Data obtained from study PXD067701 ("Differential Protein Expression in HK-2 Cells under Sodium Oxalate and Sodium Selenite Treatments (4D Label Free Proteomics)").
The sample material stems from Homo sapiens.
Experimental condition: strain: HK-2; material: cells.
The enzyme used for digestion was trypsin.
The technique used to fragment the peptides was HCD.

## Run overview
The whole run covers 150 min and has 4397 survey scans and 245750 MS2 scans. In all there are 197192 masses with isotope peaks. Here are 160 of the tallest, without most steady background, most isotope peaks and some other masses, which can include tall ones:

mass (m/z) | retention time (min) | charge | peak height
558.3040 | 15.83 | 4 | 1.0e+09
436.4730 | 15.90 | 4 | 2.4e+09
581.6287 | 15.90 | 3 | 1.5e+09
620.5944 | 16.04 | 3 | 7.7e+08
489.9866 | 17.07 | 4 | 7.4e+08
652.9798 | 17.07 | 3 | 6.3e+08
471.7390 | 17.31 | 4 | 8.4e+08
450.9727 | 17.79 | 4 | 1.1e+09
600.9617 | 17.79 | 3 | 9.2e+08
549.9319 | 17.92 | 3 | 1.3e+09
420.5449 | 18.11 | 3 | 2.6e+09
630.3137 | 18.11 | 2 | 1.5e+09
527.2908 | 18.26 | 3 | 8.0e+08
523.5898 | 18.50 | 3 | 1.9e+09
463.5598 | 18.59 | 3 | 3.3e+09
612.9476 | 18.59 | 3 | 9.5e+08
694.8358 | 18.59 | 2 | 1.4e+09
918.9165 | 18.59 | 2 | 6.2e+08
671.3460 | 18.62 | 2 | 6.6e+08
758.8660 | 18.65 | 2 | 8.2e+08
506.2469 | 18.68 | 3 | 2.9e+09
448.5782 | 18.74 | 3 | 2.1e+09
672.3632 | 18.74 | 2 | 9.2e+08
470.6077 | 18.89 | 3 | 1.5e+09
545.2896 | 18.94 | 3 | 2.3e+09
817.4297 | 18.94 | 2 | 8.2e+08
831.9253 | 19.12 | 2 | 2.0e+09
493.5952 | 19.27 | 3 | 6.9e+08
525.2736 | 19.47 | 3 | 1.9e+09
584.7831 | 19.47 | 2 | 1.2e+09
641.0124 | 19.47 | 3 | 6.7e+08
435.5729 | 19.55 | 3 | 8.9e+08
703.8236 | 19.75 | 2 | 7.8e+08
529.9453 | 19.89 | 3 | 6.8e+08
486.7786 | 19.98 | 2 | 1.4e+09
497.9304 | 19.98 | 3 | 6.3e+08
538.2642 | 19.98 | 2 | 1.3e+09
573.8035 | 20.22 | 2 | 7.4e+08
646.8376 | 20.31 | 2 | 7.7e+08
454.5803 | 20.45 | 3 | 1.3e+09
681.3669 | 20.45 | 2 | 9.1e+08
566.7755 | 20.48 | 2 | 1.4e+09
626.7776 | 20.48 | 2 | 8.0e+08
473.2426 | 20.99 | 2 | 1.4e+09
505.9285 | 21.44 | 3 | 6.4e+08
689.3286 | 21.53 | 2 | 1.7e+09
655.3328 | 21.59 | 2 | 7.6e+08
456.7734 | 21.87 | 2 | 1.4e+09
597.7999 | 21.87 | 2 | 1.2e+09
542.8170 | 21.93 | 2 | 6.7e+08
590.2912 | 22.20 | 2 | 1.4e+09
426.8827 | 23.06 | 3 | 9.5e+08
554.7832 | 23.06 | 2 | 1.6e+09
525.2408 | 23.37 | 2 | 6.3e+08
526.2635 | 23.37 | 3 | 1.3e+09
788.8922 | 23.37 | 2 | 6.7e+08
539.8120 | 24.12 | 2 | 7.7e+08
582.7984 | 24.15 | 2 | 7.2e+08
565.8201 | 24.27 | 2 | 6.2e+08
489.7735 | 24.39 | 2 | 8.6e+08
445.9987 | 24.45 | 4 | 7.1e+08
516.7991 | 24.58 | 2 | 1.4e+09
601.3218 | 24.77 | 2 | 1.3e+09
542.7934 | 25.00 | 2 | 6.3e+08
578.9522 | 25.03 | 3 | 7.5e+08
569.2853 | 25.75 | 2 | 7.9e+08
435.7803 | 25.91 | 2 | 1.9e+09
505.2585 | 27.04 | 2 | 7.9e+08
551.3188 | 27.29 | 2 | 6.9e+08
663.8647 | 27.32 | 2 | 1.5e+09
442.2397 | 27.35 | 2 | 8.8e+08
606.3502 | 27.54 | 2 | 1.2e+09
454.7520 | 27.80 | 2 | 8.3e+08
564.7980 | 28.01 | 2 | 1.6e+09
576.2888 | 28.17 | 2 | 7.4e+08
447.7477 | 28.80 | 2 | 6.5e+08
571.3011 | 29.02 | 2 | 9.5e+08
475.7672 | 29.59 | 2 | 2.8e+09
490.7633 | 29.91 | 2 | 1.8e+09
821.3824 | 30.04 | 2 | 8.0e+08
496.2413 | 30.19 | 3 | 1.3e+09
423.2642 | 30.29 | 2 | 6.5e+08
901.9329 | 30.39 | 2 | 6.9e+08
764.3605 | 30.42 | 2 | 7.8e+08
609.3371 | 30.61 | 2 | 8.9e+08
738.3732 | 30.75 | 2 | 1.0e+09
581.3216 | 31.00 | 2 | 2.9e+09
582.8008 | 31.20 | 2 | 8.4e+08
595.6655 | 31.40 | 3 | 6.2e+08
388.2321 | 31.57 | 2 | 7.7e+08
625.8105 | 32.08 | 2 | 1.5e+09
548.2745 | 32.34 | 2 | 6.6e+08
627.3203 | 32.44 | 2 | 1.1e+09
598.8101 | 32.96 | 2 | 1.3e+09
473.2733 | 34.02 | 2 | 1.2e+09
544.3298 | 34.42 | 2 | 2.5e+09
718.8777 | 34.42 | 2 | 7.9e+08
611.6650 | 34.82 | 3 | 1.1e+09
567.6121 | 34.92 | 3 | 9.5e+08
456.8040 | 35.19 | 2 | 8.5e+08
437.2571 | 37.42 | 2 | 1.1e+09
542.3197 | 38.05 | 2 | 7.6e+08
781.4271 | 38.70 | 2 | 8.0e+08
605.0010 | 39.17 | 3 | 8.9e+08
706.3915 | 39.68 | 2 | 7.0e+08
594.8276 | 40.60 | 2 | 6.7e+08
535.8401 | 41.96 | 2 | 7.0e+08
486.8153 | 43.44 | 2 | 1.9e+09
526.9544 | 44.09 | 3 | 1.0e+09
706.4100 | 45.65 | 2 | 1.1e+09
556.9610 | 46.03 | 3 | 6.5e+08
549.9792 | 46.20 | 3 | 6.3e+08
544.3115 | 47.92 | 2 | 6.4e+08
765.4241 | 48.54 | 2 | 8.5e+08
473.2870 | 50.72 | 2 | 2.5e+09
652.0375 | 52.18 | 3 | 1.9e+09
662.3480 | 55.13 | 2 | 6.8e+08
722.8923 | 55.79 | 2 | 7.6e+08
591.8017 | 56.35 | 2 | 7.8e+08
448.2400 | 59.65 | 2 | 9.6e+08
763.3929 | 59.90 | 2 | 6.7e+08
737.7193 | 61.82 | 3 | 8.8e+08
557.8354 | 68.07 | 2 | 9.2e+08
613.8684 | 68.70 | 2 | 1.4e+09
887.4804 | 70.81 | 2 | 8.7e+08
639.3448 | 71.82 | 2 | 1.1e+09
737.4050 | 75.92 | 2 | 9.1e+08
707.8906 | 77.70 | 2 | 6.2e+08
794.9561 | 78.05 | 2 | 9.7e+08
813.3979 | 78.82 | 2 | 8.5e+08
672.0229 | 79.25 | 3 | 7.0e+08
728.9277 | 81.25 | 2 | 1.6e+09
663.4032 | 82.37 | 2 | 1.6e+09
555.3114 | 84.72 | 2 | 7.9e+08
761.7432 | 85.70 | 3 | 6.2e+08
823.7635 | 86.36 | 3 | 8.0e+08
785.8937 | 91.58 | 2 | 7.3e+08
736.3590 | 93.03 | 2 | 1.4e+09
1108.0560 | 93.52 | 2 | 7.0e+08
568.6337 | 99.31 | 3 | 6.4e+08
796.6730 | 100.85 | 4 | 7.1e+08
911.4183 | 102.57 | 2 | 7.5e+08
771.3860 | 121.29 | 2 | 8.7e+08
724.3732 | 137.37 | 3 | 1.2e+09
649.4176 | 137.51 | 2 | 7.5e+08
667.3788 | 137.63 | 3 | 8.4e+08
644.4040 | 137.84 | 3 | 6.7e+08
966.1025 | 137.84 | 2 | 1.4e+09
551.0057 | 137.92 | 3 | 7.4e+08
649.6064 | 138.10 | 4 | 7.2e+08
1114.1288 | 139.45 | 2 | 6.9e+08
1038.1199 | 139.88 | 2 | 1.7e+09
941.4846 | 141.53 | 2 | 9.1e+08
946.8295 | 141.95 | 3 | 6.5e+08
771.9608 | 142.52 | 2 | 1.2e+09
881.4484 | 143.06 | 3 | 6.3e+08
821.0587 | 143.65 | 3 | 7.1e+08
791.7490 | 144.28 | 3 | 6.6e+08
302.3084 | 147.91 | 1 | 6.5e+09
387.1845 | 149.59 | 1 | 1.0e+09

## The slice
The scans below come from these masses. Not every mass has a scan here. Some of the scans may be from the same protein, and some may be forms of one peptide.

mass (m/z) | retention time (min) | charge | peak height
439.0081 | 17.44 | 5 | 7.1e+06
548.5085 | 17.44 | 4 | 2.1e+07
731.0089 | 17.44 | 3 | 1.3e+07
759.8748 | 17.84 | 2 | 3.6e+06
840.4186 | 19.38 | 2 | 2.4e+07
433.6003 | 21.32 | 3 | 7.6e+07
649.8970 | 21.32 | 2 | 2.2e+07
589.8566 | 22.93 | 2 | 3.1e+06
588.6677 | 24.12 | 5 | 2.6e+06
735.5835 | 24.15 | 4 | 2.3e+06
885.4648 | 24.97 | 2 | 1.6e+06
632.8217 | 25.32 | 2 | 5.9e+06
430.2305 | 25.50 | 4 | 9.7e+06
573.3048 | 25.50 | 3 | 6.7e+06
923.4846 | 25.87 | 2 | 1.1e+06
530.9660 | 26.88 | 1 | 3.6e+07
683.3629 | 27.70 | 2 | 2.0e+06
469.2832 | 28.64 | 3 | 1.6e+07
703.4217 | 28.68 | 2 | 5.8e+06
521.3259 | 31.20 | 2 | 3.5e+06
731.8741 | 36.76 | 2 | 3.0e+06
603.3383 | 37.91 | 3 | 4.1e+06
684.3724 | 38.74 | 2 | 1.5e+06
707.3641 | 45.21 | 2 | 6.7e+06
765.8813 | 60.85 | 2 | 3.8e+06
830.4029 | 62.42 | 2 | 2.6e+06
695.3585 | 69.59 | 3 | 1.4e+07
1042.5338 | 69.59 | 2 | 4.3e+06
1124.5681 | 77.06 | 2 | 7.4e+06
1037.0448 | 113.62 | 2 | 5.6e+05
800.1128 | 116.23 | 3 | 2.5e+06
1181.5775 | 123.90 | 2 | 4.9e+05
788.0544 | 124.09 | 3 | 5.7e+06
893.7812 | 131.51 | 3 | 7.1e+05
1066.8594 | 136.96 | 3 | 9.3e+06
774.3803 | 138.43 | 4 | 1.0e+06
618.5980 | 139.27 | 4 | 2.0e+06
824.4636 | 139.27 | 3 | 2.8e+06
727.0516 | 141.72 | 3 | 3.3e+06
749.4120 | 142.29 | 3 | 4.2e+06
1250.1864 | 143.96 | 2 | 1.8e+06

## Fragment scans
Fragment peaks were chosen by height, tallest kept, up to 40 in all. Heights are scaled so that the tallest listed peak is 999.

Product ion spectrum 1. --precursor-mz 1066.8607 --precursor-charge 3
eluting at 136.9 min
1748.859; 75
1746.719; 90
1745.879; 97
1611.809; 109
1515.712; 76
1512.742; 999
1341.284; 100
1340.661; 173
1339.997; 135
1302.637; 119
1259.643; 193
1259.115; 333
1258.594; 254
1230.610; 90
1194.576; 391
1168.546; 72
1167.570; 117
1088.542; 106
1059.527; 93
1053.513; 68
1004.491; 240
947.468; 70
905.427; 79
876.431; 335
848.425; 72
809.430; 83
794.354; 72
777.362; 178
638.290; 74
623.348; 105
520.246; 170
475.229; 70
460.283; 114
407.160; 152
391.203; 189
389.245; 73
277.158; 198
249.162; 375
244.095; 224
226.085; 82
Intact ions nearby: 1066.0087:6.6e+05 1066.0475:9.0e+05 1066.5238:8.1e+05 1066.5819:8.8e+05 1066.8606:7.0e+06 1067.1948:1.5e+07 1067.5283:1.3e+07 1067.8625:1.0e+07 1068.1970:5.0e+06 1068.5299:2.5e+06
What it could be: {"YLNEYGAPDAGGLEHVPLGWSYWYALEK": "99%"}
Annotation: 389.245 (y3 +LEK) | 460.283 (y4 +A) | 623.348 (y5 +Y) | 809.430 (y6 +W) | 1059.527 (y8 +SY) | 1302.637 (y10 +GW) | 1512.742 (y12 +PL) | 1611.809 (y13 +V) | 1748.859 (y14 +H) | 1088.542 (y19²⁺) | 1194.576 (y21²⁺ +PD) | 1258.594 (y23²⁺ +GA) | 277.158 (b2 +YL) | 391.203 (b3 +N) | 520.246 (b4 +E) | 794.354 (b15²⁺) | 249.162 (a2) | 226.085 (int NE-H2O) | 244.095 (int NE) | 407.160 (int NEY)

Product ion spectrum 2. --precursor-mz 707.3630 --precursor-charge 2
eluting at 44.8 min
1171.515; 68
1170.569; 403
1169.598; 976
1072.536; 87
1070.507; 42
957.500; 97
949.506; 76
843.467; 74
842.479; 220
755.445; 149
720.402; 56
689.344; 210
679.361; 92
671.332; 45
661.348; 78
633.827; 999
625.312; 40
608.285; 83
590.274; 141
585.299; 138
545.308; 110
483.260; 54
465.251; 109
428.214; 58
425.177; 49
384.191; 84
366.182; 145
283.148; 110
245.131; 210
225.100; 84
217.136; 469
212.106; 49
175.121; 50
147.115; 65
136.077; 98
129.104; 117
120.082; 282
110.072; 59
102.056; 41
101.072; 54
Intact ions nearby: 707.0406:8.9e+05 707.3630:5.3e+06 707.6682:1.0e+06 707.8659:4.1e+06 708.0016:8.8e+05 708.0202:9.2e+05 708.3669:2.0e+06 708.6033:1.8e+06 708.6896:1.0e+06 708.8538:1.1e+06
What it could be: {"FPPDDSPLPVSSR": "99%"}
Annotation: 175.121 (y1 +R) | 545.308 (y5) | 755.445 (y7 +PL) | 842.479 (y8 +S) | 957.500 (y9 +D) | 1072.536 (y10 +D) | 1169.598 (y11 +P) | 585.299 (y11²⁺) | 633.827 (y12²⁺ +P) | 245.131 (b2 +FP) | 625.312 (y12-NH3²⁺) | 217.136 (a2) | 120.082 (imm(F))

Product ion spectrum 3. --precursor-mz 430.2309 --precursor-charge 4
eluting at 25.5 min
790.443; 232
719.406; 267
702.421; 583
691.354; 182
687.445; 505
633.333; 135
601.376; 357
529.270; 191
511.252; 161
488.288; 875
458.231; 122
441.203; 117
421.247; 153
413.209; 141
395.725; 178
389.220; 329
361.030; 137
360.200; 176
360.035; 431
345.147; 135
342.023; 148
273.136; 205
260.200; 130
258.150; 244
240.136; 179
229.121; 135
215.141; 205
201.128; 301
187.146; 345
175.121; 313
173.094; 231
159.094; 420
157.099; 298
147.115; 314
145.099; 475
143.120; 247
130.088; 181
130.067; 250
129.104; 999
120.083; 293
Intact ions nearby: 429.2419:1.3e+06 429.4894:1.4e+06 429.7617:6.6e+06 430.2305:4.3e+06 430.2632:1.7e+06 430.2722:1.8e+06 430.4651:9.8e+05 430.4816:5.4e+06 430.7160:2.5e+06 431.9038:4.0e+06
What it could be: {"QTDIAVNWAGGLHHAK": "90%"}
Annotation: 147.115 (y1 +K) | 719.406 (y7) | 790.443 (y8 +A) | 395.725 (y8²⁺) | 345.147 (b3 +QTD) | 458.231 (b4 +I) | 529.270 (b5 +A) | 129.104 (y1-H2O) | 130.088 (y1-NH3) | 201.128 (y2-NH3) | 441.203 (b4-NH3) | 159.094 (imm(W))

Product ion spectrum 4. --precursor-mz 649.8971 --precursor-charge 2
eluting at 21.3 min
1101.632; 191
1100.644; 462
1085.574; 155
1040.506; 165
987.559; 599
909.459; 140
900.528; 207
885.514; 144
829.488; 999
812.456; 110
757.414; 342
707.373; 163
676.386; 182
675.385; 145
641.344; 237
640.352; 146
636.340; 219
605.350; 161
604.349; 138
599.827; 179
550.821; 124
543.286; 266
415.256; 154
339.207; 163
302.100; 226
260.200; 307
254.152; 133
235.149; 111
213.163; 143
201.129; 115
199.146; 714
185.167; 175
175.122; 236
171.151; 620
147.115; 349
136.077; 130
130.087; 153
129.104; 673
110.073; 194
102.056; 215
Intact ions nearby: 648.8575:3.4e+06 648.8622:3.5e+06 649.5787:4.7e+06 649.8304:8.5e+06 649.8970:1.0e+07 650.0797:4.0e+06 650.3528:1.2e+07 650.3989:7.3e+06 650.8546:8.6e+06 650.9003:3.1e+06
What it could be: {"VVLSAAATAAPSLK": "90%"}
Annotation: 147.115 (y1 +K) | 260.200 (y2 +L) | 829.488 (y9) | 900.528 (y10 +A) | 987.559 (y11 +S) | 1100.644 (y12 +L) | 550.821 (y12²⁺) | 199.146 (b2 +VV) | 129.104 (y1-H2O) | 130.087 (y1-NH3) | 812.456 (y9-NH3) | 171.151 (a2) | 185.167 (int VL-CO) | 213.163 (int VL)

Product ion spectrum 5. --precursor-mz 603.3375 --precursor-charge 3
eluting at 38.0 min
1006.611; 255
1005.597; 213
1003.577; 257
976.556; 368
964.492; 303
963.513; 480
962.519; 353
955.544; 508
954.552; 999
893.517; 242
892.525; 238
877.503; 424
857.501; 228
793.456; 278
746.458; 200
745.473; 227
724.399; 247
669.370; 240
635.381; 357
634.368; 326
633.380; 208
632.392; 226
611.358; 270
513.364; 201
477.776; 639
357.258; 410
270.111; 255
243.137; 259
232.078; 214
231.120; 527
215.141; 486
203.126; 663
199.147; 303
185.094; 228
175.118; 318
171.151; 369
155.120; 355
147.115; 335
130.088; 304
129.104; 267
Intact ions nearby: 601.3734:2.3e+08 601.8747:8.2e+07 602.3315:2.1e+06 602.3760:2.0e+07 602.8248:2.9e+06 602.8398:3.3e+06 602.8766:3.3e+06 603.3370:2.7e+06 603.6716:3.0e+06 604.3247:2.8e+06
What it could be: {"VMIQDGPLPTGADKPLR": "90%"}
Annotation: 175.118 (y1 +R) | 513.364 (y4 +KPL) | 857.501 (y8) | 954.552 (y9 +P) | 477.776 (y9²⁺) | 611.358 (y12²⁺ +GPL) | 231.120 (b2 +VM) | 724.399 (y14-NH3²⁺) | 203.126 (a2) | 270.111 (int DGP)

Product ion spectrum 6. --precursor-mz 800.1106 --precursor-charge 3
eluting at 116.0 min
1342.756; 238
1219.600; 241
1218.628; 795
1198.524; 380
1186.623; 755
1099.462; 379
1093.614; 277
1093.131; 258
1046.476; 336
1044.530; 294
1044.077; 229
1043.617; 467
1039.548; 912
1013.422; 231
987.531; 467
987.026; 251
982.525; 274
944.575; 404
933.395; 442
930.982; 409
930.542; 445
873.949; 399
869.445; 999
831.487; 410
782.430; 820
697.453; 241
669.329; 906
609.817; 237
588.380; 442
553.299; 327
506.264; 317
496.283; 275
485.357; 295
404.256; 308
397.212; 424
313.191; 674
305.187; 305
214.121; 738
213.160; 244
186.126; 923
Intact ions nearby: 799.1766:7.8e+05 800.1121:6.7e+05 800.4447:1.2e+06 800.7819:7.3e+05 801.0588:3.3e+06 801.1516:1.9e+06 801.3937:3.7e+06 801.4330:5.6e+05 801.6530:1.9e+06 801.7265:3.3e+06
What it could be: {"NVVLLLTDDQDEVLGGMTPLKK": "90%"}
Annotation: 485.357 (y4) | 831.487 (y8) | 944.575 (y9 +L) | 873.949 (y16²⁺) | 987.026 (y18²⁺ +LL) | 214.121 (b2 +NV) | 313.191 (b3 +V) | 1093.614 (b10-H2O) | 186.126 (a2) | 987.531 (y18²⁺ M+1)

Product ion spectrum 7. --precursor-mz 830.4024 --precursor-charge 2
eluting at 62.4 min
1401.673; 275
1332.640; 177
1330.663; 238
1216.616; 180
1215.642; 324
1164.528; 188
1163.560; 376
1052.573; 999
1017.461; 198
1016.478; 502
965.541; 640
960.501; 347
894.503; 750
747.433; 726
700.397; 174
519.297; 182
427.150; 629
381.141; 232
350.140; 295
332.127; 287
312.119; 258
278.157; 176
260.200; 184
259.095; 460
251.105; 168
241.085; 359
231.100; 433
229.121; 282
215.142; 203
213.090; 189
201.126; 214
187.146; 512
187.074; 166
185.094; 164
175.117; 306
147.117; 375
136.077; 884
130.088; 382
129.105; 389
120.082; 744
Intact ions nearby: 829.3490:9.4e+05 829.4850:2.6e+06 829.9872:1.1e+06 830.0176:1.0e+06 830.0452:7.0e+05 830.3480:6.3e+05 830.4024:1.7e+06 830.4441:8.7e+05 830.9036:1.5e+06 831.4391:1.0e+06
What it could be: {"EEADYSAFGTDTLIK": "99%"}
Annotation: 147.117 (y1 +K) | 260.200 (y2 +I) | 747.433 (y7) | 894.503 (y8 +F) | 965.541 (y9 +A) | 1052.573 (y10 +S) | 1215.642 (y11 +Y) | 1330.663 (y12 +D) | 259.095 (b2 +EE) | 129.105 (y1-H2O) | 130.088 (y1-NH3) | 241.085 (b2-H2O) | 312.119 (b3-H2O) | 427.150 (b4-H2O) | 231.100 (a2) | 187.074 (int AD) | 187.146 (int TL-CO) | 215.142 (int TL) | 251.105 (int YS) | 350.140 (int ADY) | 120.082 (imm(F)) | 136.077 (imm(Y))

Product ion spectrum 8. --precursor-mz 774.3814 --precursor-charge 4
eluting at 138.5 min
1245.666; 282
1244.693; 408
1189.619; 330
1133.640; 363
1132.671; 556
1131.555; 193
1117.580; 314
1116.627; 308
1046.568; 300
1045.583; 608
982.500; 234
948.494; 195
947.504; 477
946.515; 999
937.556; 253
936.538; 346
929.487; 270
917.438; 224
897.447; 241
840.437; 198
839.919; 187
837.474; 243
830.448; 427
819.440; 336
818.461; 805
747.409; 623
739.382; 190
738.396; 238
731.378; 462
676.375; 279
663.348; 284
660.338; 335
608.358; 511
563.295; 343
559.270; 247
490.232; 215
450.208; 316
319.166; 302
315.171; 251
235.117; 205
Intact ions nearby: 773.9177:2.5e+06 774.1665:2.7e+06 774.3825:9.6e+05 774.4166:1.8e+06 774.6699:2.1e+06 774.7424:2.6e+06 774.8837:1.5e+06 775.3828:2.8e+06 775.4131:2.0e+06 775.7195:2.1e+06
What it could be: {"SNFEPFFMMIATPAPHSPWTAAPQYQK": "60%"}
Annotation: 663.348 (y5) | 1189.619 (y10) | 839.919 (y15²⁺) | 982.500 (y18²⁺ +IAT) | 917.438 (y17-NH3²⁺)

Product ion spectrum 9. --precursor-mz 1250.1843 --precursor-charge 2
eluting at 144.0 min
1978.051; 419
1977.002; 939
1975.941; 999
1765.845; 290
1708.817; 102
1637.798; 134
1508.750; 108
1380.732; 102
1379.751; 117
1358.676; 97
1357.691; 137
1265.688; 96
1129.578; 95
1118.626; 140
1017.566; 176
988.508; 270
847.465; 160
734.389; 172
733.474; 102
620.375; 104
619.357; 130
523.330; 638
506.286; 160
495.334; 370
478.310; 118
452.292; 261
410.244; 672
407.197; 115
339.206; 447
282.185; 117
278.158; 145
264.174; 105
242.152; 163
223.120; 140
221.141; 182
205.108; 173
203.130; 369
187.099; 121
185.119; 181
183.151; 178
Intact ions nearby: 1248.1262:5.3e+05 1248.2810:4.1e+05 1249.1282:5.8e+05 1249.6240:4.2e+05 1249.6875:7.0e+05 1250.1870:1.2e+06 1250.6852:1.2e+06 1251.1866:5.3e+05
What it could be: none found

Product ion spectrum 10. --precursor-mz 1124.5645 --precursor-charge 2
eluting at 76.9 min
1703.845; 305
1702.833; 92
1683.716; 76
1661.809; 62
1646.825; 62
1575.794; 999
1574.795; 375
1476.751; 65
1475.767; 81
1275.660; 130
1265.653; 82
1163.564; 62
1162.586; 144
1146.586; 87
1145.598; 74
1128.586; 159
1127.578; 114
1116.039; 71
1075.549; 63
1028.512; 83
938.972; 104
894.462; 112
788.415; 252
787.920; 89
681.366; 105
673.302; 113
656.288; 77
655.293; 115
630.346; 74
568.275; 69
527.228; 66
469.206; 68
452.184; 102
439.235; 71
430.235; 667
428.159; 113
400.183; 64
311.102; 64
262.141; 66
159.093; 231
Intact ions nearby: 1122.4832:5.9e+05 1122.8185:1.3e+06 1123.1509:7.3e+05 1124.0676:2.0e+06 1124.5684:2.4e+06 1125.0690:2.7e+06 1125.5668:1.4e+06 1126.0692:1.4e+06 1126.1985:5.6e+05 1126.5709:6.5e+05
What it could be: {"GDWSVGAPGGVQ(+0.98)EITYTVPADK": "80%"}
Annotation: 262.141 (y2 +DK) | 430.235 (y4 +PA) | 630.346 (y6 +TV) | 894.462 (y8 +TY) | 1575.794 (y15) | 1646.825 (y16 +A) | 1703.845 (y17 +G) | 673.302 (b7) | 428.159 (b4-H2O) | 527.228 (b5-H2O) | 655.293 (b7-H2O) | 1116.039 (prec-NH3²⁺) | 159.093 (imm(W))

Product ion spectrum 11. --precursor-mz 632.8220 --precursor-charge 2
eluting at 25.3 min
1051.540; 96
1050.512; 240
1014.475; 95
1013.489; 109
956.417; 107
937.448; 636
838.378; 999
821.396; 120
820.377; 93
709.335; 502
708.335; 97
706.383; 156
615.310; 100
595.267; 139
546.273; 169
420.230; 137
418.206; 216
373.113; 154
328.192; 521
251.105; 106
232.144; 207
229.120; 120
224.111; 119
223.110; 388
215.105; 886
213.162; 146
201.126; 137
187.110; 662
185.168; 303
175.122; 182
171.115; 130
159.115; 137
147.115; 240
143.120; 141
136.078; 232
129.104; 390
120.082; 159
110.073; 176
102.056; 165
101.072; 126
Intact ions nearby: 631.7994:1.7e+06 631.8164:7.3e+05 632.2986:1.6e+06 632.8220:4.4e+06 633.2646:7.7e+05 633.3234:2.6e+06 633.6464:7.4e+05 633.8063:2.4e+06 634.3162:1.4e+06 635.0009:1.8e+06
What it could be: {"DVLVEYQGEGR": "99%"}
Annotation: 175.122 (y1 +R) | 232.144 (y2 +G) | 418.206 (y4 +GE) | 546.273 (y5 +Q) | 709.335 (y6 +Y) | 838.378 (y7 +E) | 937.448 (y8 +V) | 1050.512 (y9 +L) | 215.105 (b2 +DV) | 328.192 (b3 +L) | 820.377 (y7-H2O) | 187.110 (a2) | 185.168 (int VL-CO) | 201.126 (int VE-CO) | 213.162 (int VL) | 229.120 (int VE) | 101.072 (imm(Q)) | 102.056 (imm(E)) | 136.078 (imm(Y))

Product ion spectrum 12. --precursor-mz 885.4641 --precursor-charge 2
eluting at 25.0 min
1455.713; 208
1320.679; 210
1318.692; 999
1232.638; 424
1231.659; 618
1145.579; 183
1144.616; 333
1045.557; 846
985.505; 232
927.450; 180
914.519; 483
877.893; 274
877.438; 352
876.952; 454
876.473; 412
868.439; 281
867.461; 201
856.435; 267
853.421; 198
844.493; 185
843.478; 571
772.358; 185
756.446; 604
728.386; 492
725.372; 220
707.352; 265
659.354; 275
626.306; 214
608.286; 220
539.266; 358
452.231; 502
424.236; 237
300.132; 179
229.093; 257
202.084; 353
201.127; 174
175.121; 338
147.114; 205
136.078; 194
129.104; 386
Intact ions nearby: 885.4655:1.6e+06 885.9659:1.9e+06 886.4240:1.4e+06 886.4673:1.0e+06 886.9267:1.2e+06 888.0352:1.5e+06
What it could be: {"SNIHSSVMASPGGLSAVR": "99%"}
Annotation: 175.121 (y1 +R) | 756.446 (y8) | 843.478 (y9 +S) | 914.519 (y10 +A) | 1045.557 (y11 +M) | 1144.616 (y12 +V) | 1231.659 (y13 +S) | 1318.692 (y14 +S) | 728.386 (y15²⁺ +H) | 202.084 (b2 +SN) | 452.231 (b4 +IH) | 539.266 (b5 +S) | 626.306 (b6 +S) | 725.372 (b7 +V) | 927.450 (b9 +MA) | 608.286 (b6-H2O) | 707.352 (b7-H2O) | 424.236 (a4) | 876.952 (prec-NH3²⁺) | 201.127 (int LS)

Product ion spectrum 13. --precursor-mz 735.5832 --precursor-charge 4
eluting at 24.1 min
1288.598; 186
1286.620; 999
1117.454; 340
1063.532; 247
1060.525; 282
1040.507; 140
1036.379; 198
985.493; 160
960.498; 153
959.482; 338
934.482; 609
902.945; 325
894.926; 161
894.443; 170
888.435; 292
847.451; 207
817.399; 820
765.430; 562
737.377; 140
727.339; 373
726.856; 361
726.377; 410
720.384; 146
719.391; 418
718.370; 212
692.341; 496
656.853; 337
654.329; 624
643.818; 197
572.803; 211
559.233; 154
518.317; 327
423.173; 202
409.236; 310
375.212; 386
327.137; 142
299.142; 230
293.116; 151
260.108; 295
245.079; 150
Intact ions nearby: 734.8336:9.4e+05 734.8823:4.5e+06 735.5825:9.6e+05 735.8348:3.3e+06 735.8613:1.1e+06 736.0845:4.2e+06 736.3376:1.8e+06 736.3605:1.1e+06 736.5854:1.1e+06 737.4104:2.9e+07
What it could be: {"VC(+57.02)YYYDGDVGNYYYGQGHPMKPHR": "90%"}
Annotation: 409.236 (y3 +PHR) | 765.430 (y6 +PMK) | 572.803 (y10²⁺) | 654.329 (y11²⁺ +Y) | 817.399 (y13²⁺ +YY) | 902.945 (y15²⁺ +GN) | 260.108 (b2 +VC(+57.02)) | 423.173 (b3 +Y) | 1036.379 (b8) | 727.339 (y12-NH3²⁺) | 1117.454 (b9-H2O)

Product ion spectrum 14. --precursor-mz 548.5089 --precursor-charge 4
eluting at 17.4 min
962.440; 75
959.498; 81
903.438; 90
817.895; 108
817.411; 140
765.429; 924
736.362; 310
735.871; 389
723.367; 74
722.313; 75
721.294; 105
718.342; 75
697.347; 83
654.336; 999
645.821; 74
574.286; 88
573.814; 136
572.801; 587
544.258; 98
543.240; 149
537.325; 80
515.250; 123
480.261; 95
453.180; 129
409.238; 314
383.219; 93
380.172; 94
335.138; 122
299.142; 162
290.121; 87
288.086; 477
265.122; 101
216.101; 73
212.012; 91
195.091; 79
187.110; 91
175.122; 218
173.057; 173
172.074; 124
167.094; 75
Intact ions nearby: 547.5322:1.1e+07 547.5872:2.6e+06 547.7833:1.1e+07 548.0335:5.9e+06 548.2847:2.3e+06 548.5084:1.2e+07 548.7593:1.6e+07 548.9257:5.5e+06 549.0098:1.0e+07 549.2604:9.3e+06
Against scan 13, this peptide measures about 748.30 Da lighter. Shared peaks include that scan's y3, y6, y10²⁺, y11²⁺ and y13²⁺. Moved by the same mass: scan 13's b8 to 288.086 (b3 here).
What it could be: {"DGDVGNYYYGQGHPMKPHR": "99%"}
Annotation: 175.122 (y1 +R) | 409.238 (y3 +PH) | 537.325 (y4 +K) | 765.429 (y6 +PM) | 383.219 (y6²⁺) | 959.498 (y8 +GH) | 480.261 (y8²⁺) | 572.801 (y10²⁺ +GQ) | 654.336 (y11²⁺ +Y) | 735.871 (y12²⁺ +Y) | 817.411 (y13²⁺ +Y) | 173.057 (b2 +DG) | 288.086 (b3 +D) | 721.294 (b7) | 645.821 (y11-NH3²⁺) | 544.258 (prec-NH3⁴⁺) | 167.094 (int GH-CO) | 172.074 (int GN) | 195.091 (int GH) | 335.138 (int GNY) | 380.172 (int GQGH)

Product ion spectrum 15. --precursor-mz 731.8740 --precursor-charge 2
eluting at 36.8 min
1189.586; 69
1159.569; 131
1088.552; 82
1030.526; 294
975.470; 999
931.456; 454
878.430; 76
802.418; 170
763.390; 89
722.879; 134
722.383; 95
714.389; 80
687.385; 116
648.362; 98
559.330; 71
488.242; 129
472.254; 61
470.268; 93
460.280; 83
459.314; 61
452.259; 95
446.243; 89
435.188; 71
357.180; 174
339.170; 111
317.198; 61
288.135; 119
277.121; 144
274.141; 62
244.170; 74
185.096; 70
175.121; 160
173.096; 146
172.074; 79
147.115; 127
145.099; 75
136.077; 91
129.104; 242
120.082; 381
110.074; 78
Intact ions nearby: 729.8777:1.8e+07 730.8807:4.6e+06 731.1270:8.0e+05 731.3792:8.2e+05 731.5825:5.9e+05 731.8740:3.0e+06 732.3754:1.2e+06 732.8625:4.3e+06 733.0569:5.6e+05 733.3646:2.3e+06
What it could be: {"TATTLPDDMITQR": "99%"}
Annotation: 175.121 (y1 +R) | 648.362 (y5) | 763.390 (y6 +D) | 878.430 (y7 +D) | 975.470 (y8 +P) | 488.242 (y8²⁺) | 1088.552 (y9 +L) | 1189.586 (y10 +T) | 173.096 (b2 +TA) | 274.141 (b3 +T) | 357.180 (b4-H2O) | 470.268 (b5-H2O) | 145.099 (a2) | 722.879 (prec-H2O²⁺)

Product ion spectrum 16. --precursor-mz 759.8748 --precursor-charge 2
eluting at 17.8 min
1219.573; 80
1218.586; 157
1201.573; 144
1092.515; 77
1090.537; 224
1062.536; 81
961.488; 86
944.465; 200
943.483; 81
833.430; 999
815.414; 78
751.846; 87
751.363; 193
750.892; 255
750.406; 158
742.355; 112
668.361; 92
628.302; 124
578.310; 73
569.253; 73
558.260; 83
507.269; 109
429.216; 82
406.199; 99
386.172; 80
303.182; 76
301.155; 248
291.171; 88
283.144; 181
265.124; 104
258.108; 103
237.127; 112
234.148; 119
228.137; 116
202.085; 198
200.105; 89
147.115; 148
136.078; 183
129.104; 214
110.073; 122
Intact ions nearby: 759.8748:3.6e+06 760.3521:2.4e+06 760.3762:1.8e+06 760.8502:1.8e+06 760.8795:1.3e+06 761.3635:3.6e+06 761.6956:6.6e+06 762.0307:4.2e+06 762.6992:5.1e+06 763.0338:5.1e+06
What it could be: {"NSVQEQPGTAC(+57.02)LSK": "99%"}
Annotation: 147.115 (y1 +K) | 234.148 (y2 +S) | 507.269 (y4 +C(+57.02)L) | 578.310 (y5 +A) | 833.430 (y8 +PGT) | 961.488 (y9 +Q) | 1090.537 (y10 +E) | 1218.586 (y11 +Q) | 202.085 (b2 +NS) | 301.155 (b3 +V) | 429.216 (b4 +Q) | 558.260 (b5 +E) | 129.104 (y1-H2O) | 815.414 (y8-H2O) | 943.483 (y9-H2O) | 944.465 (y9-NH3) | 1201.573 (y11-NH3) | 283.144 (b3-H2O) | 751.363 (prec-NH3²⁺) | 228.137 (int VQ) | 386.172 (int QEQ)

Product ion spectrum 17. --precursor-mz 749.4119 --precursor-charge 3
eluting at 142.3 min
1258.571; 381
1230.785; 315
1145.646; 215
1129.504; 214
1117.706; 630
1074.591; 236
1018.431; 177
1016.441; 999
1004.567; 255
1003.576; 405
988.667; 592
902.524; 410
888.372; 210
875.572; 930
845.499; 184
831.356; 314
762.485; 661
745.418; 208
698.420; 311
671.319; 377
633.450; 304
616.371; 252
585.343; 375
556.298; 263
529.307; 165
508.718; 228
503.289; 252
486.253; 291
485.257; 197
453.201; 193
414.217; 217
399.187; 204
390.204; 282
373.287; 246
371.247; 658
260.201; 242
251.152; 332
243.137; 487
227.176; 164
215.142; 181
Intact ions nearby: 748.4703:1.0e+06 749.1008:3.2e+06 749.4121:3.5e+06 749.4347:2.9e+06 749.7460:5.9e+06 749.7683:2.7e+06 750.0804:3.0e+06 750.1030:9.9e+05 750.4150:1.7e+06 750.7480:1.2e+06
What it could be: {"LHYAADC(+57.02)GQLEILEFLLLK": "99%"}
Annotation: 260.201 (y2 +LK) | 373.287 (y3 +L) | 633.450 (y5 +FL) | 762.485 (y6 +E) | 875.572 (y7 +L) | 988.667 (y8 +I) | 1117.706 (y9 +E) | 1230.785 (y10 +L) | 251.152 (b2 +LH) | 414.217 (b3 +Y) | 485.257 (b4 +A) | 556.298 (b5 +A) | 671.319 (b6 +D) | 831.356 (b7 +C(+57.02)) | 888.372 (b8 +G) | 1016.441 (b9 +Q) | 508.718 (b9²⁺) | 1129.504 (b10 +L) | 1258.571 (b11 +E) | 215.142 (int LE-CO) | 227.176 (int IL) | 243.137 (int LE) | 390.204 (int LEF) | 503.289 (int ILEF)

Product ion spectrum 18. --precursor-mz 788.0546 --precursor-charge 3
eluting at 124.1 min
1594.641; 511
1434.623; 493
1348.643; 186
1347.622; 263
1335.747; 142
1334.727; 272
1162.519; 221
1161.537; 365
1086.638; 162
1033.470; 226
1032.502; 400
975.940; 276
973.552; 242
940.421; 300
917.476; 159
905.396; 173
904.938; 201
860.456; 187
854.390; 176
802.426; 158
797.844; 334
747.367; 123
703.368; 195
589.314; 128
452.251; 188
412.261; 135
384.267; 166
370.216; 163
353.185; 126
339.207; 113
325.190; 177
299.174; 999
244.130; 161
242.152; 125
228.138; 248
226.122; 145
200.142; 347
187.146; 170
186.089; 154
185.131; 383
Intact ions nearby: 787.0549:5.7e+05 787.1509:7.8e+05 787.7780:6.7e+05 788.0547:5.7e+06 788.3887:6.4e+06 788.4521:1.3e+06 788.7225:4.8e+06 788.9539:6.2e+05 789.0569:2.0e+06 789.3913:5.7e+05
What it could be: {"LANLAATIC(+57.02)SWEDDVNHSFAK": "99%"}
Annotation: 452.251 (y4) | 589.314 (y5 +H) | 703.368 (y6 +N) | 802.426 (y7 +V) | 1032.502 (y9 +DD) | 1161.537 (y10 +E) | 1347.622 (y11 +W) | 1434.623 (y12 +S) | 1594.641 (y13 +C(+57.02)) | 797.844 (y13²⁺) | 854.390 (y14²⁺ +I) | 940.421 (y16²⁺ +AT) | 975.940 (y17²⁺ +A) | 185.131 (b2 +LA) | 299.174 (b3 +N) | 412.261 (b4 +L) | 200.142 (y2-H2O) | 384.267 (a4) | 186.089 (int AN) | 226.122 (int AAT-H2O) | 228.138 (int NL) | 244.130 (int AAT)

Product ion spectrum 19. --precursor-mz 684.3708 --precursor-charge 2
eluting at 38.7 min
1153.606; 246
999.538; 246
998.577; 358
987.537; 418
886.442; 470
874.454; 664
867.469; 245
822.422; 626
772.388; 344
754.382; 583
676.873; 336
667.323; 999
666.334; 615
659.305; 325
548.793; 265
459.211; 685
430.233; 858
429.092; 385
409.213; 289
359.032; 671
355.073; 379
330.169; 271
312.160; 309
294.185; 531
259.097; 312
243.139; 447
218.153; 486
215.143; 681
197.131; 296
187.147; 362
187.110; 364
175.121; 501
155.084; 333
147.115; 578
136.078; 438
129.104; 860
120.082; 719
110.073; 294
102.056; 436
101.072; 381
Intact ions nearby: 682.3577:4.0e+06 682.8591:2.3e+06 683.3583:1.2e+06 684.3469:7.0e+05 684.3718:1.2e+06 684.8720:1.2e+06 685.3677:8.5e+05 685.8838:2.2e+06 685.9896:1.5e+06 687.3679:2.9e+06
What it could be: {"LTGPLNLNDPDAK": "99%"}
Annotation: 147.115 (y1 +K) | 218.153 (y2 +A) | 430.233 (y4 +PD) | 659.305 (y6 +ND) | 772.388 (y7 +L) | 886.442 (y8 +N) | 999.538 (y9 +L) | 548.793 (y10²⁺ +P) | 1153.606 (y11 +G) | 215.143 (b2 +LT) | 129.104 (y1-H2O) | 754.382 (y7-H2O) | 197.131 (b2-H2O) | 187.147 (a2)

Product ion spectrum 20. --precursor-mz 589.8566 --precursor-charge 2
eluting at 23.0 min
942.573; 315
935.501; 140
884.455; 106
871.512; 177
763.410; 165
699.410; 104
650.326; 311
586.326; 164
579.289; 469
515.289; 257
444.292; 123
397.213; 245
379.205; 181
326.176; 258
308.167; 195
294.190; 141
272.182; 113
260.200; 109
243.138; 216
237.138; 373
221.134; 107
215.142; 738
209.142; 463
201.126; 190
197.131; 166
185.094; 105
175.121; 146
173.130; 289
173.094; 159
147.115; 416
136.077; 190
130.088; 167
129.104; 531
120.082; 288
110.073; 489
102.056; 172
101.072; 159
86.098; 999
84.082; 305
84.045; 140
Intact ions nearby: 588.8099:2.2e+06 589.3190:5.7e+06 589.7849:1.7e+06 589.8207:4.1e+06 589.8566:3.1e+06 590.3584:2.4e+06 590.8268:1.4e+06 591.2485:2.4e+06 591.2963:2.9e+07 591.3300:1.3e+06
What it could be: {"HVAAGLVSPSLK": "90%"}
Annotation: 147.115 (y1 +K) | 260.200 (y2 +L) | 444.292 (y4 +PS) | 942.573 (y10) | 237.138 (b2 +HV) | 129.104 (y1-H2O) | 130.088 (y1-NH3) | 209.142 (a2) | 84.082 (imm(K-NH3)) | 86.098 (imm(L/I)) | 110.073 (imm(H))

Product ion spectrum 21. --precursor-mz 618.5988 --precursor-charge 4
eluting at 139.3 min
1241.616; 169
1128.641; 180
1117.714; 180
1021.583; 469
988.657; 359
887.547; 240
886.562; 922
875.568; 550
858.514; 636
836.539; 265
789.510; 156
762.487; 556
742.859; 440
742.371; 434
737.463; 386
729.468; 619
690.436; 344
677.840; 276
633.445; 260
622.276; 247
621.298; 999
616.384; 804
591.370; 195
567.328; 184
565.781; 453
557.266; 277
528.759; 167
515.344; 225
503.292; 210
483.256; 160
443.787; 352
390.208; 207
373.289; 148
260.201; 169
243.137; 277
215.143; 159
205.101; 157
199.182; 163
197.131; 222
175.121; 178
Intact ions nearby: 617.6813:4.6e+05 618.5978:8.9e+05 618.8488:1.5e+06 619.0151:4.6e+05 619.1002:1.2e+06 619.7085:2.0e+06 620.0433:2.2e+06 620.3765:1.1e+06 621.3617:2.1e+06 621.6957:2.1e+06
Against scan 17, this peptide measures about 225.15 Da heavier. Recurring here: that scan's y2, y3, y5, y6, y7 and y8. Moved by the same mass, divided by the ion's charge: that scan's b9²⁺ to 621.298 (b11²⁺ here).
What it could be: {"KPLHYAADC(+57.02)GQLEILEFLLLK": "90%"}
Annotation: 260.201 (y2 +LK) | 373.289 (y3 +L) | 633.445 (y5 +FL) | 762.487 (y6 +E) | 875.568 (y7 +L) | 988.657 (y8 +I) | 528.759 (b9²⁺) | 557.266 (b10²⁺ +G) | 621.298 (b11²⁺ +Q) | 677.840 (b12²⁺ +L) | 742.371 (b13²⁺ +E) | 390.208 (int LEF) | 503.292 (int ILEF)
Probable co-eluting peptide: GFFPVVVGFIR (2+, m/z 619.37): 175.121 (y1) | 205.101 (b2) | 591.370 (y5) | 690.436 (y6) | 789.510 (y7) | 886.562 (y8)

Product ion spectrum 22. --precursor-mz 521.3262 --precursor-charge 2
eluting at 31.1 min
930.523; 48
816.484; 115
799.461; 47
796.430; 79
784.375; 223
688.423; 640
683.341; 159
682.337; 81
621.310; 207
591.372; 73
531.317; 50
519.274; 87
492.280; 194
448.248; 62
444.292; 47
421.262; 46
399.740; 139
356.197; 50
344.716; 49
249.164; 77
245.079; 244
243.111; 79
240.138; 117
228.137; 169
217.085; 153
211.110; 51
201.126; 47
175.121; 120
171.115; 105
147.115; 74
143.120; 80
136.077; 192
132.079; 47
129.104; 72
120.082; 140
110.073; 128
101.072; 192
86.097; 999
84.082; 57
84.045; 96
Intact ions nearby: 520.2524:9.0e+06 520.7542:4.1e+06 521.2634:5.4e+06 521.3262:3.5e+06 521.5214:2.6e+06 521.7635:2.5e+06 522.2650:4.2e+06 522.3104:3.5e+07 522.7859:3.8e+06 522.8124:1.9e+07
What it could be: {"VAAGLVSPSLK": "35%"}
Annotation: 147.115 (y1 +K) | 531.317 (y5) | 171.115 (b2 +VA) | 129.104 (y1-H2O) | 143.120 (a2) | 84.082 (imm(K-NH3)) | 86.097 (imm(L/I))

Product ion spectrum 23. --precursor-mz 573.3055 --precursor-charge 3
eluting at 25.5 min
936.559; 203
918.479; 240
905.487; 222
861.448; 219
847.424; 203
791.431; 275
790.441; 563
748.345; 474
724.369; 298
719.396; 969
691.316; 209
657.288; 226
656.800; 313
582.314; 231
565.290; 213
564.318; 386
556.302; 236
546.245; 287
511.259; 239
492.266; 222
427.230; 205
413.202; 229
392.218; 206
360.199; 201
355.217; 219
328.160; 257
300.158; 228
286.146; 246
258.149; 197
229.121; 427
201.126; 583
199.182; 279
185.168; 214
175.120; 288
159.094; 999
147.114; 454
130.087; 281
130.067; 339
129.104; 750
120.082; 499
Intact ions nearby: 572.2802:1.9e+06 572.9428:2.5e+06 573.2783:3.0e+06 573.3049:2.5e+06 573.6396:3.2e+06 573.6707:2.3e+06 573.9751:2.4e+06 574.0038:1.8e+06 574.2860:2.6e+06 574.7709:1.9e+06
Same neutral mass as scan 3, in a different charge state and at about the same time. Recurring here: scan 3's y1, y7 and y8.
What it could be: {"QTDIAVNWAGGLHHAK": "90%"}
Annotation: 147.114 (y1 +K) | 492.266 (y4 +HHA) | 719.396 (y7 +GGL) | 360.199 (y7²⁺) | 790.441 (y8 +A) | 129.104 (y1-H2O) | 130.087 (y1-NH3) | 201.126 (y2-NH3) | 511.259 (b5-H2O) | 724.369 (b7-H2O) | 300.158 (int DIA) | 159.094 (imm(W))

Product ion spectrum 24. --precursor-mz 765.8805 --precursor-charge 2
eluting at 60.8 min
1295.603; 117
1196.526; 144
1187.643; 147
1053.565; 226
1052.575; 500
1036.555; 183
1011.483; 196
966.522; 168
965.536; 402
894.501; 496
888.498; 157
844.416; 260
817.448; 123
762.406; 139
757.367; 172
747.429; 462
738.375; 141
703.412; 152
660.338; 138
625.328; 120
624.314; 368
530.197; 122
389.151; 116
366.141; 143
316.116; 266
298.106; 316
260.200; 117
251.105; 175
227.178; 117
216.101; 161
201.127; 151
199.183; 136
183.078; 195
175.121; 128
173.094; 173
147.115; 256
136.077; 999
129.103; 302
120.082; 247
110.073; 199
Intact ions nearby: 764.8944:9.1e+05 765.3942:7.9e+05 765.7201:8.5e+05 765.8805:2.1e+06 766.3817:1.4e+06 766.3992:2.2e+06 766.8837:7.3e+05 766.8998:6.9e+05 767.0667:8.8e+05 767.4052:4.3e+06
Relative to scan 7, the neutral mass is about 129.04 Da lighter. The peaks in common include scan 7's y1, y2, y7, y8, y9 and y10.
What it could be: {"EADYSAFGTDTLIK": "99%"}
Annotation: 147.115 (y1 +K) | 260.200 (y2 +I) | 747.429 (y7) | 894.501 (y8 +F) | 965.536 (y9 +A) | 1052.575 (y10 +S) | 316.116 (b3 +EAD) | 129.103 (y1-H2O) | 183.078 (b2-H2O) | 298.106 (b3-H2O) | 173.094 (a2) | 757.367 (prec-NH3²⁺) | 199.183 (int LI-CO) | 227.178 (int LI) | 251.105 (int YS) | 120.082 (imm(F)) | 136.077 (imm(Y))

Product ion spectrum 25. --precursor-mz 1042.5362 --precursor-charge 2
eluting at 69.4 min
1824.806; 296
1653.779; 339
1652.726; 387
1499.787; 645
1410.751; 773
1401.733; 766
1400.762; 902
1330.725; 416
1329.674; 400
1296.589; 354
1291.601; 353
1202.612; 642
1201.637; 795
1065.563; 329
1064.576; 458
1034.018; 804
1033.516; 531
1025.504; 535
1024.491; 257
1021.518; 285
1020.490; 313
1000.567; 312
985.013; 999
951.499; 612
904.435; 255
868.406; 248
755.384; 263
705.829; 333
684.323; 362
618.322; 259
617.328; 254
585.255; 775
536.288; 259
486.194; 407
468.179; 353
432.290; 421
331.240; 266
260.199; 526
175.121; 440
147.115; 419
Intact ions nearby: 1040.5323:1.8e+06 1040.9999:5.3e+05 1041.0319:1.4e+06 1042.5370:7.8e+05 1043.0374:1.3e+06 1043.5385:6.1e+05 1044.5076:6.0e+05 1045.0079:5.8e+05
What it could be: {"DPDSAVVAQHLTNTVFVDR": "99%"}
Annotation: 175.121 (y1 +R) | 536.288 (y4 +FVD) | 951.499 (y8) | 1064.576 (y9 +L) | 1201.637 (y10 +H) | 1329.674 (y11 +Q) | 1499.787 (y13 +VA) | 985.013 (y18²⁺) | 585.255 (b6) | 684.323 (b7 +V) | 1020.490 (b10 +AQH) | 617.328 (y5-H2O) | 618.322 (y5-NH3) | 468.179 (b5-H2O) | 1033.516 (prec-H2O²⁺) | 1034.018 (prec-NH3²⁺)

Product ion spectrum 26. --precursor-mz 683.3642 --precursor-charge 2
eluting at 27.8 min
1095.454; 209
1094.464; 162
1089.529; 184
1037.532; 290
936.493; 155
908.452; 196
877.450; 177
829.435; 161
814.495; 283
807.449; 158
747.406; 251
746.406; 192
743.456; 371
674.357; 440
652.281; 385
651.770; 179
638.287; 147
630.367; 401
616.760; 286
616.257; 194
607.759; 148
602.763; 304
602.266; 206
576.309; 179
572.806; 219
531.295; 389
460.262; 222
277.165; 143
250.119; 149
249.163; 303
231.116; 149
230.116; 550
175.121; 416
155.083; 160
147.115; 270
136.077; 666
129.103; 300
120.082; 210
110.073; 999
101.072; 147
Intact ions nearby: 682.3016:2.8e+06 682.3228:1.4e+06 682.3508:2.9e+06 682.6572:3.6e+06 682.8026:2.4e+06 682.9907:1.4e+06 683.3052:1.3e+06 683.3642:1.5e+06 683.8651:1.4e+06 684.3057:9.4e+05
What it could be: no peptide assigned

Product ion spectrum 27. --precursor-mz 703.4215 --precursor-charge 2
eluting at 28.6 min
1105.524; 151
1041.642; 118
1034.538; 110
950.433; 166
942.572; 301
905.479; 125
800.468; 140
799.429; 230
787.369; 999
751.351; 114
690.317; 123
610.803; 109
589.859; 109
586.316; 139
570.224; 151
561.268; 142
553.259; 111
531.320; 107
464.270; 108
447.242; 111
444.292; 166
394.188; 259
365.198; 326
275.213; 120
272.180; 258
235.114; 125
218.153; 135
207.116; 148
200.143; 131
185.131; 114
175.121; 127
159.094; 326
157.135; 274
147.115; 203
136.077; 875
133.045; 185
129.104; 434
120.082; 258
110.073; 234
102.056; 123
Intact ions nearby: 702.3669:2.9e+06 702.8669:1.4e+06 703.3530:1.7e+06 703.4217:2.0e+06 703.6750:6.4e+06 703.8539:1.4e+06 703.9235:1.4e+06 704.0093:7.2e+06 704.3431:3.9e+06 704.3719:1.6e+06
Compared with scan 20, this peptide measures about 227.13 Da heavier. Shared peaks include scan 20's y1, y4 and y10. Moved by the same mass: scan 20's b2 to 464.270 (b4 here).
What it could be: {"LNHVAAGLVSPSLK": "90%"}
Annotation: 147.115 (y1 +K) | 444.292 (y4 +PSL) | 531.320 (y5 +S) | 942.572 (y10) | 1041.642 (y11 +V) | 589.859 (y12²⁺ +H) | 365.198 (b3 +LNH) | 464.270 (b4 +V) | 129.104 (y1-H2O) | 447.242 (b4-NH3) | 200.143 (a2) | 110.073 (imm(H))
Probable co-eluting peptide: AKEVLEEISC(+57.02)YPENNDAK (3+, m/z 703.68): 218.153 (y2) | 561.268 (y5) | 690.317 (y6) | 787.369 (y7) | 799.429 (b7) | 950.433 (y8)

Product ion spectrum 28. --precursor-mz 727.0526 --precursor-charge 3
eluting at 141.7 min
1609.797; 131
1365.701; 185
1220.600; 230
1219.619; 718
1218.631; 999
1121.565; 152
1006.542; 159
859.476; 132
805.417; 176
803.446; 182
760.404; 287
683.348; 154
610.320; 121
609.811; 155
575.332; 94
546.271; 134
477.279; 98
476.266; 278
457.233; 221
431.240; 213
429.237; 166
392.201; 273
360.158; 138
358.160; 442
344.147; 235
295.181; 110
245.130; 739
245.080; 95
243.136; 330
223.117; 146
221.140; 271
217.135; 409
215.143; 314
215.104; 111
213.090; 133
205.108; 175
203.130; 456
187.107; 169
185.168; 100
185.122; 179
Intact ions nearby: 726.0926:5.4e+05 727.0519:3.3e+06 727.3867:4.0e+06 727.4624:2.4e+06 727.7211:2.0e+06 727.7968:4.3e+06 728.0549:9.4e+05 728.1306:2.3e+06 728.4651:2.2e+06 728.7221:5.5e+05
What it could be: {"IEDVLPFFPDFVTIDHFK": "99%"}
Annotation: 431.240 (y3 +HFK) | 546.271 (y4 +D) | 760.404 (y6 +TI) | 859.476 (y7 +V) | 1006.542 (y8 +F) | 1121.565 (y9 +D) | 1218.631 (y10 +P) | 609.811 (y10²⁺) | 1365.701 (y11 +F) | 683.348 (y11²⁺) | 1609.797 (y13 +PF) | 805.417 (y13²⁺) | 243.136 (b2 +IE) | 358.160 (b3 +D) | 457.233 (b4 +V) | 215.143 (a2) | 429.237 (a4) | 187.107 (int DV-CO) | 213.090 (int PD) | 215.104 (int DV) | 217.135 (int PF-CO) | 245.080 (int ED) | 245.130 (int PF) | 344.147 (int EDV) | 360.158 (int FPD) | 392.201 (int PFF)

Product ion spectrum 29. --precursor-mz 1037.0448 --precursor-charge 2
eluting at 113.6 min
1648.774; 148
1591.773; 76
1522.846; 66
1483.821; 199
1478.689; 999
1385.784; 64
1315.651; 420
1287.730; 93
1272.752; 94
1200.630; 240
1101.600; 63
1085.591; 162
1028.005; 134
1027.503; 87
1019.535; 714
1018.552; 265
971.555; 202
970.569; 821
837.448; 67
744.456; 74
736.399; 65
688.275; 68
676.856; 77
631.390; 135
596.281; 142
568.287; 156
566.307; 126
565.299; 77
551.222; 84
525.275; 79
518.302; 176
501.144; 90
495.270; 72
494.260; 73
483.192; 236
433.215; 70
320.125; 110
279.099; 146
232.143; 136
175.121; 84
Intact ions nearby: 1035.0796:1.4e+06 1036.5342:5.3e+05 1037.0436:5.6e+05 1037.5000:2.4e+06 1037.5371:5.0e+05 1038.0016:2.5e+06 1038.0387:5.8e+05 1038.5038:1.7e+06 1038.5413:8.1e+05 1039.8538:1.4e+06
What it could be: no peptide assigned

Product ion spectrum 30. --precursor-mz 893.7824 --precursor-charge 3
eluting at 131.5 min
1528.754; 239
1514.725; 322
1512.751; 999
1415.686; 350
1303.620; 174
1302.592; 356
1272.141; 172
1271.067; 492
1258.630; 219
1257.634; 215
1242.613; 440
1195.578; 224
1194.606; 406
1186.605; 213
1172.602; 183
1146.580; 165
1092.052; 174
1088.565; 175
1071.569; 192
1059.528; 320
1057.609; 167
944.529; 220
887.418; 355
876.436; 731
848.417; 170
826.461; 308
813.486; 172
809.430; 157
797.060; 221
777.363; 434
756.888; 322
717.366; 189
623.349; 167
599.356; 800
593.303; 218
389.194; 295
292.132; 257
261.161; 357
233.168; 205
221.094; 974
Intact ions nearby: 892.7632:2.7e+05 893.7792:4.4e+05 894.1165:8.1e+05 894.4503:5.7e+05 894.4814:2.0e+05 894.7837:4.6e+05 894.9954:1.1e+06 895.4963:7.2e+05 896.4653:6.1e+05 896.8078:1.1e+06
Compared with scan 1, this peptide measures about 519.23 Da lighter. Recurring here: that scan's y5, y6, y8, y12 and y19²⁺.
What it could be: {"YGAPDAGGLEHVPLGWSYWYALEK": "90%"}
Annotation: 623.349 (y5) | 809.430 (y6 +W) | 1059.528 (y8 +SY) | 1415.686 (y11 +LGW) | 1512.751 (y12 +P) | 756.888 (y12²⁺) | 1088.565 (y19²⁺) | 1194.606 (y21²⁺ +PD) | 1258.630 (y23²⁺ +GA) | 221.094 (b2 +YG) | 292.132 (b3 +A) | 389.194 (b4 +P)

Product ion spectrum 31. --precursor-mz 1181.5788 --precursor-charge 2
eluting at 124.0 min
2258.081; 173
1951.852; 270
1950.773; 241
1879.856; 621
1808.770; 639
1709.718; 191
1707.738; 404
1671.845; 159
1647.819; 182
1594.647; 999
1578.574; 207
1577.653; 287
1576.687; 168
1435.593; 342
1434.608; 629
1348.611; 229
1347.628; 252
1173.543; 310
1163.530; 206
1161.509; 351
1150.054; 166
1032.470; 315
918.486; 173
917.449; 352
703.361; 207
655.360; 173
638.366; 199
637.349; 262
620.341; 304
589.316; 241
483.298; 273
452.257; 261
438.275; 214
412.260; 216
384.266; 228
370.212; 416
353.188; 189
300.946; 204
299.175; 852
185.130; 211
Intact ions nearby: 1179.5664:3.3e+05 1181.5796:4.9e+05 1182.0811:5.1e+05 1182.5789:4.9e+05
The same neutral mass as scan 18, at another charge and at about the same time. The peaks in common include that scan's b3, b4, y4, y5, y6, y11, y12 and y13.
What it could be: {"LANLAATIC(+57.02)SWEDDVNHSFAK": "99%"}
Annotation: 452.257 (y4) | 589.316 (y5 +H) | 703.361 (y6 +N) | 917.449 (y8 +DV) | 1032.470 (y9 +D) | 1161.509 (y10 +E) | 1347.628 (y11 +W) | 1434.608 (y12 +S) | 1594.647 (y13 +C(+57.02)) | 1707.738 (y14 +I) | 1808.770 (y15 +T) | 1879.856 (y16 +A) | 185.130 (b2 +LA) | 299.175 (b3 +N) | 412.260 (b4 +L) | 483.298 (b5 +A) | 1576.687 (y13-H2O) | 1577.653 (y13-NH3) | 638.366 (b7-NH3) | 384.266 (a4) | 370.212 (int ANLA)

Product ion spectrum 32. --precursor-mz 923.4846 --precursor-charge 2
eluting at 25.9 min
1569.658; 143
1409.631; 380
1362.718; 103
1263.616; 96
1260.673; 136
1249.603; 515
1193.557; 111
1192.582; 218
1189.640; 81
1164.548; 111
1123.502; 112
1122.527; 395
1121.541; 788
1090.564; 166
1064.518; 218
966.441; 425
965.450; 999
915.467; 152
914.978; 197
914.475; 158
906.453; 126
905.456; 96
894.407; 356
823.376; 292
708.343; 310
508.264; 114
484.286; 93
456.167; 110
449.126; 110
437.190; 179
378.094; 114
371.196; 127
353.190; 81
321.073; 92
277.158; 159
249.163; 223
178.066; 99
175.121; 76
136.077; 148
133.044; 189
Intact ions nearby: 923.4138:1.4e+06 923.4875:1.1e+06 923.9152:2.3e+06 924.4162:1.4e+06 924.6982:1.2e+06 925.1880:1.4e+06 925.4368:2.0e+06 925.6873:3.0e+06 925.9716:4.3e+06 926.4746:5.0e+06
What it could be: {"QQTDIAVNWAGGLHHAK": "60%"}
Annotation: 1090.564 (y10) | 1189.640 (y11 +V) | 1260.673 (y12 +A) | 456.167 (b4-NH3) | 914.475 (prec-H2O²⁺) | 914.978 (prec-H2O²⁺ M+1)

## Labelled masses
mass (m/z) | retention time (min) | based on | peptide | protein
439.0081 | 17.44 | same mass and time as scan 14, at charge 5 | DGDVGNYYYGQGHPMKPHR | HDAC1
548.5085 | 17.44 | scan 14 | DGDVGNYYYGQGHPMKPHR | HDAC1
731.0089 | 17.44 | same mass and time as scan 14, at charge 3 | DGDVGNYYYGQGHPMKPHR | HDAC1
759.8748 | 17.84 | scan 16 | NSVQEQPGTAC(+57.02)LSK | ANLN
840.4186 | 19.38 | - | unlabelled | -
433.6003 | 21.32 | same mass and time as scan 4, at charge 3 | VVLSAAATAAPSLK | ATP5PB
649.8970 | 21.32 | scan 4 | VVLSAAATAAPSLK | ATP5PB
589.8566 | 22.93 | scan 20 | HVAAGLVSPSLK | SRSF11
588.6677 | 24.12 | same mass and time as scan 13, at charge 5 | VC(+57.02)YYYDGDVGNYYYGQGHPMKPHR | HDAC1
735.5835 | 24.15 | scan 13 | VC(+57.02)YYYDGDVGNYYYGQGHPMKPHR | HDAC1
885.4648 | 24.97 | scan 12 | SNIHSSVMASPGGLSAVR | ANLN
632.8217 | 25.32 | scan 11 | DVLVEYQGEGR | GNS
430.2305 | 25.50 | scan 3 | QTDIAVNWAGGLHHAK | HDAC1
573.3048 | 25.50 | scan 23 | QTDIAVNWAGGLHHAK | HDAC1
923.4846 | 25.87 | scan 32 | QQTDIAVNWAGGLHHAK (uncertain) | HDAC1, if the peptide is right
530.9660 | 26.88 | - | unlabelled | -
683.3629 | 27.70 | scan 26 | unlabelled | -
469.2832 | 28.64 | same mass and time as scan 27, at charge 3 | LNHVAAGLVSPSLK | SRSF11
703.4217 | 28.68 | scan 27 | LNHVAAGLVSPSLK | SRSF11
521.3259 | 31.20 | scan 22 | VAAGLVSPSLK (only a guess) | SRSF11, if the peptide is right
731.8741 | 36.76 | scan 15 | TATTLPDDMITQR | DNAJC1
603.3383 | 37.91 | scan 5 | VMIQDGPLPTGADKPLR | FUBP3
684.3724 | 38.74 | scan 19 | LTGPLNLNDPDAK | CCZ1
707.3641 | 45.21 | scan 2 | FPPDDSPLPVSSR | SRSF11
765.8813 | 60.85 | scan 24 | EADYSAFGTDTLIK | PARD6B
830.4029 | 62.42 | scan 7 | EEADYSAFGTDTLIK | PARD6B
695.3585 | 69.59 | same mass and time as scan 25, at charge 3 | DPDSAVVAQHLTNTVFVDR | SRSF11
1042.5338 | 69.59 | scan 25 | DPDSAVVAQHLTNTVFVDR | SRSF11
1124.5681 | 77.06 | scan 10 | GDWSVGAPGGVQ(+0.98)EITYTVPADK (uncertain) | FUBP3, if the peptide is right
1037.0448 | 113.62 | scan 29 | unlabelled | -
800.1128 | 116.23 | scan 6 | NVVLLLTDDQDEVLGGMTPLKK | GNS
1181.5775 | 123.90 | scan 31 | LANLAATIC(+57.02)SWEDDVNHSFAK | ANLN
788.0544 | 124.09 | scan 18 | LANLAATIC(+57.02)SWEDDVNHSFAK | ANLN
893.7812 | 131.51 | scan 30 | YGAPDAGGLEHVPLGWSYWYALEK | GNS
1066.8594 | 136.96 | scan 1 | YLNEYGAPDAGGLEHVPLGWSYWYALEK | GNS
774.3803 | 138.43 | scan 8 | SNFEPFFMMIATPAPHSPWTAAPQYQK (uncertain) | GNS, if the peptide is right
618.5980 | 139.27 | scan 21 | KPLHYAADC(+57.02)GQLEILEFLLLK | MTPN
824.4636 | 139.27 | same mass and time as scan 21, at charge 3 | KPLHYAADC(+57.02)GQLEILEFLLLK | MTPN
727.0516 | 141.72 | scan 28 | IEDVLPFFPDFVTIDHFK | VPS18
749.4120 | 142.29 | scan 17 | LHYAADC(+57.02)GQLEILEFLLLK | MTPN
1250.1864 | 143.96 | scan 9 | unlabelled | -

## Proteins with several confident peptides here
- Scans 1, 6, 11 and 30: 4 peptides of N-acetylglucosamine-6-sulfatase (GNS, P15586). These scans cover residues 48-69, 150-177 and 411-421 of its 552 residues. Scan 8 may belong here too.
- Scans 2, 20, 25 and 27: 4 peptides of Serine/arginine-rich splicing factor 11 (SRSF11, Q05519). These scans cover residues 65-77, 85-103 and 198-211 of its 484 residues. Scan 22 may belong here too.
- Scans 3, 13, 14 and 23: 3 peptides of Histone deacetylase 1 (HDAC1, Q13547). These scans cover residues 11-34 and 128-143 of its 482 residues. Scan 32 may belong here too.
- Scans 7 and 24: 2 peptides of Partitioning defective 6 homolog beta (PARD6B, Q9BYG5). These scans cover residues 97-111 of its 372 residues.
- Scans 12, 16, 18 and 31: 3 peptides of Anillin (ANLN, Q9NQW6). These scans cover residues 202-222, 224-237 and 918-935 of its 1124 residues.
- Scans 17 and 21: 2 peptides of Myotrophin (MTPN, P58546). These scans cover residues 37-57 of its 118 residues.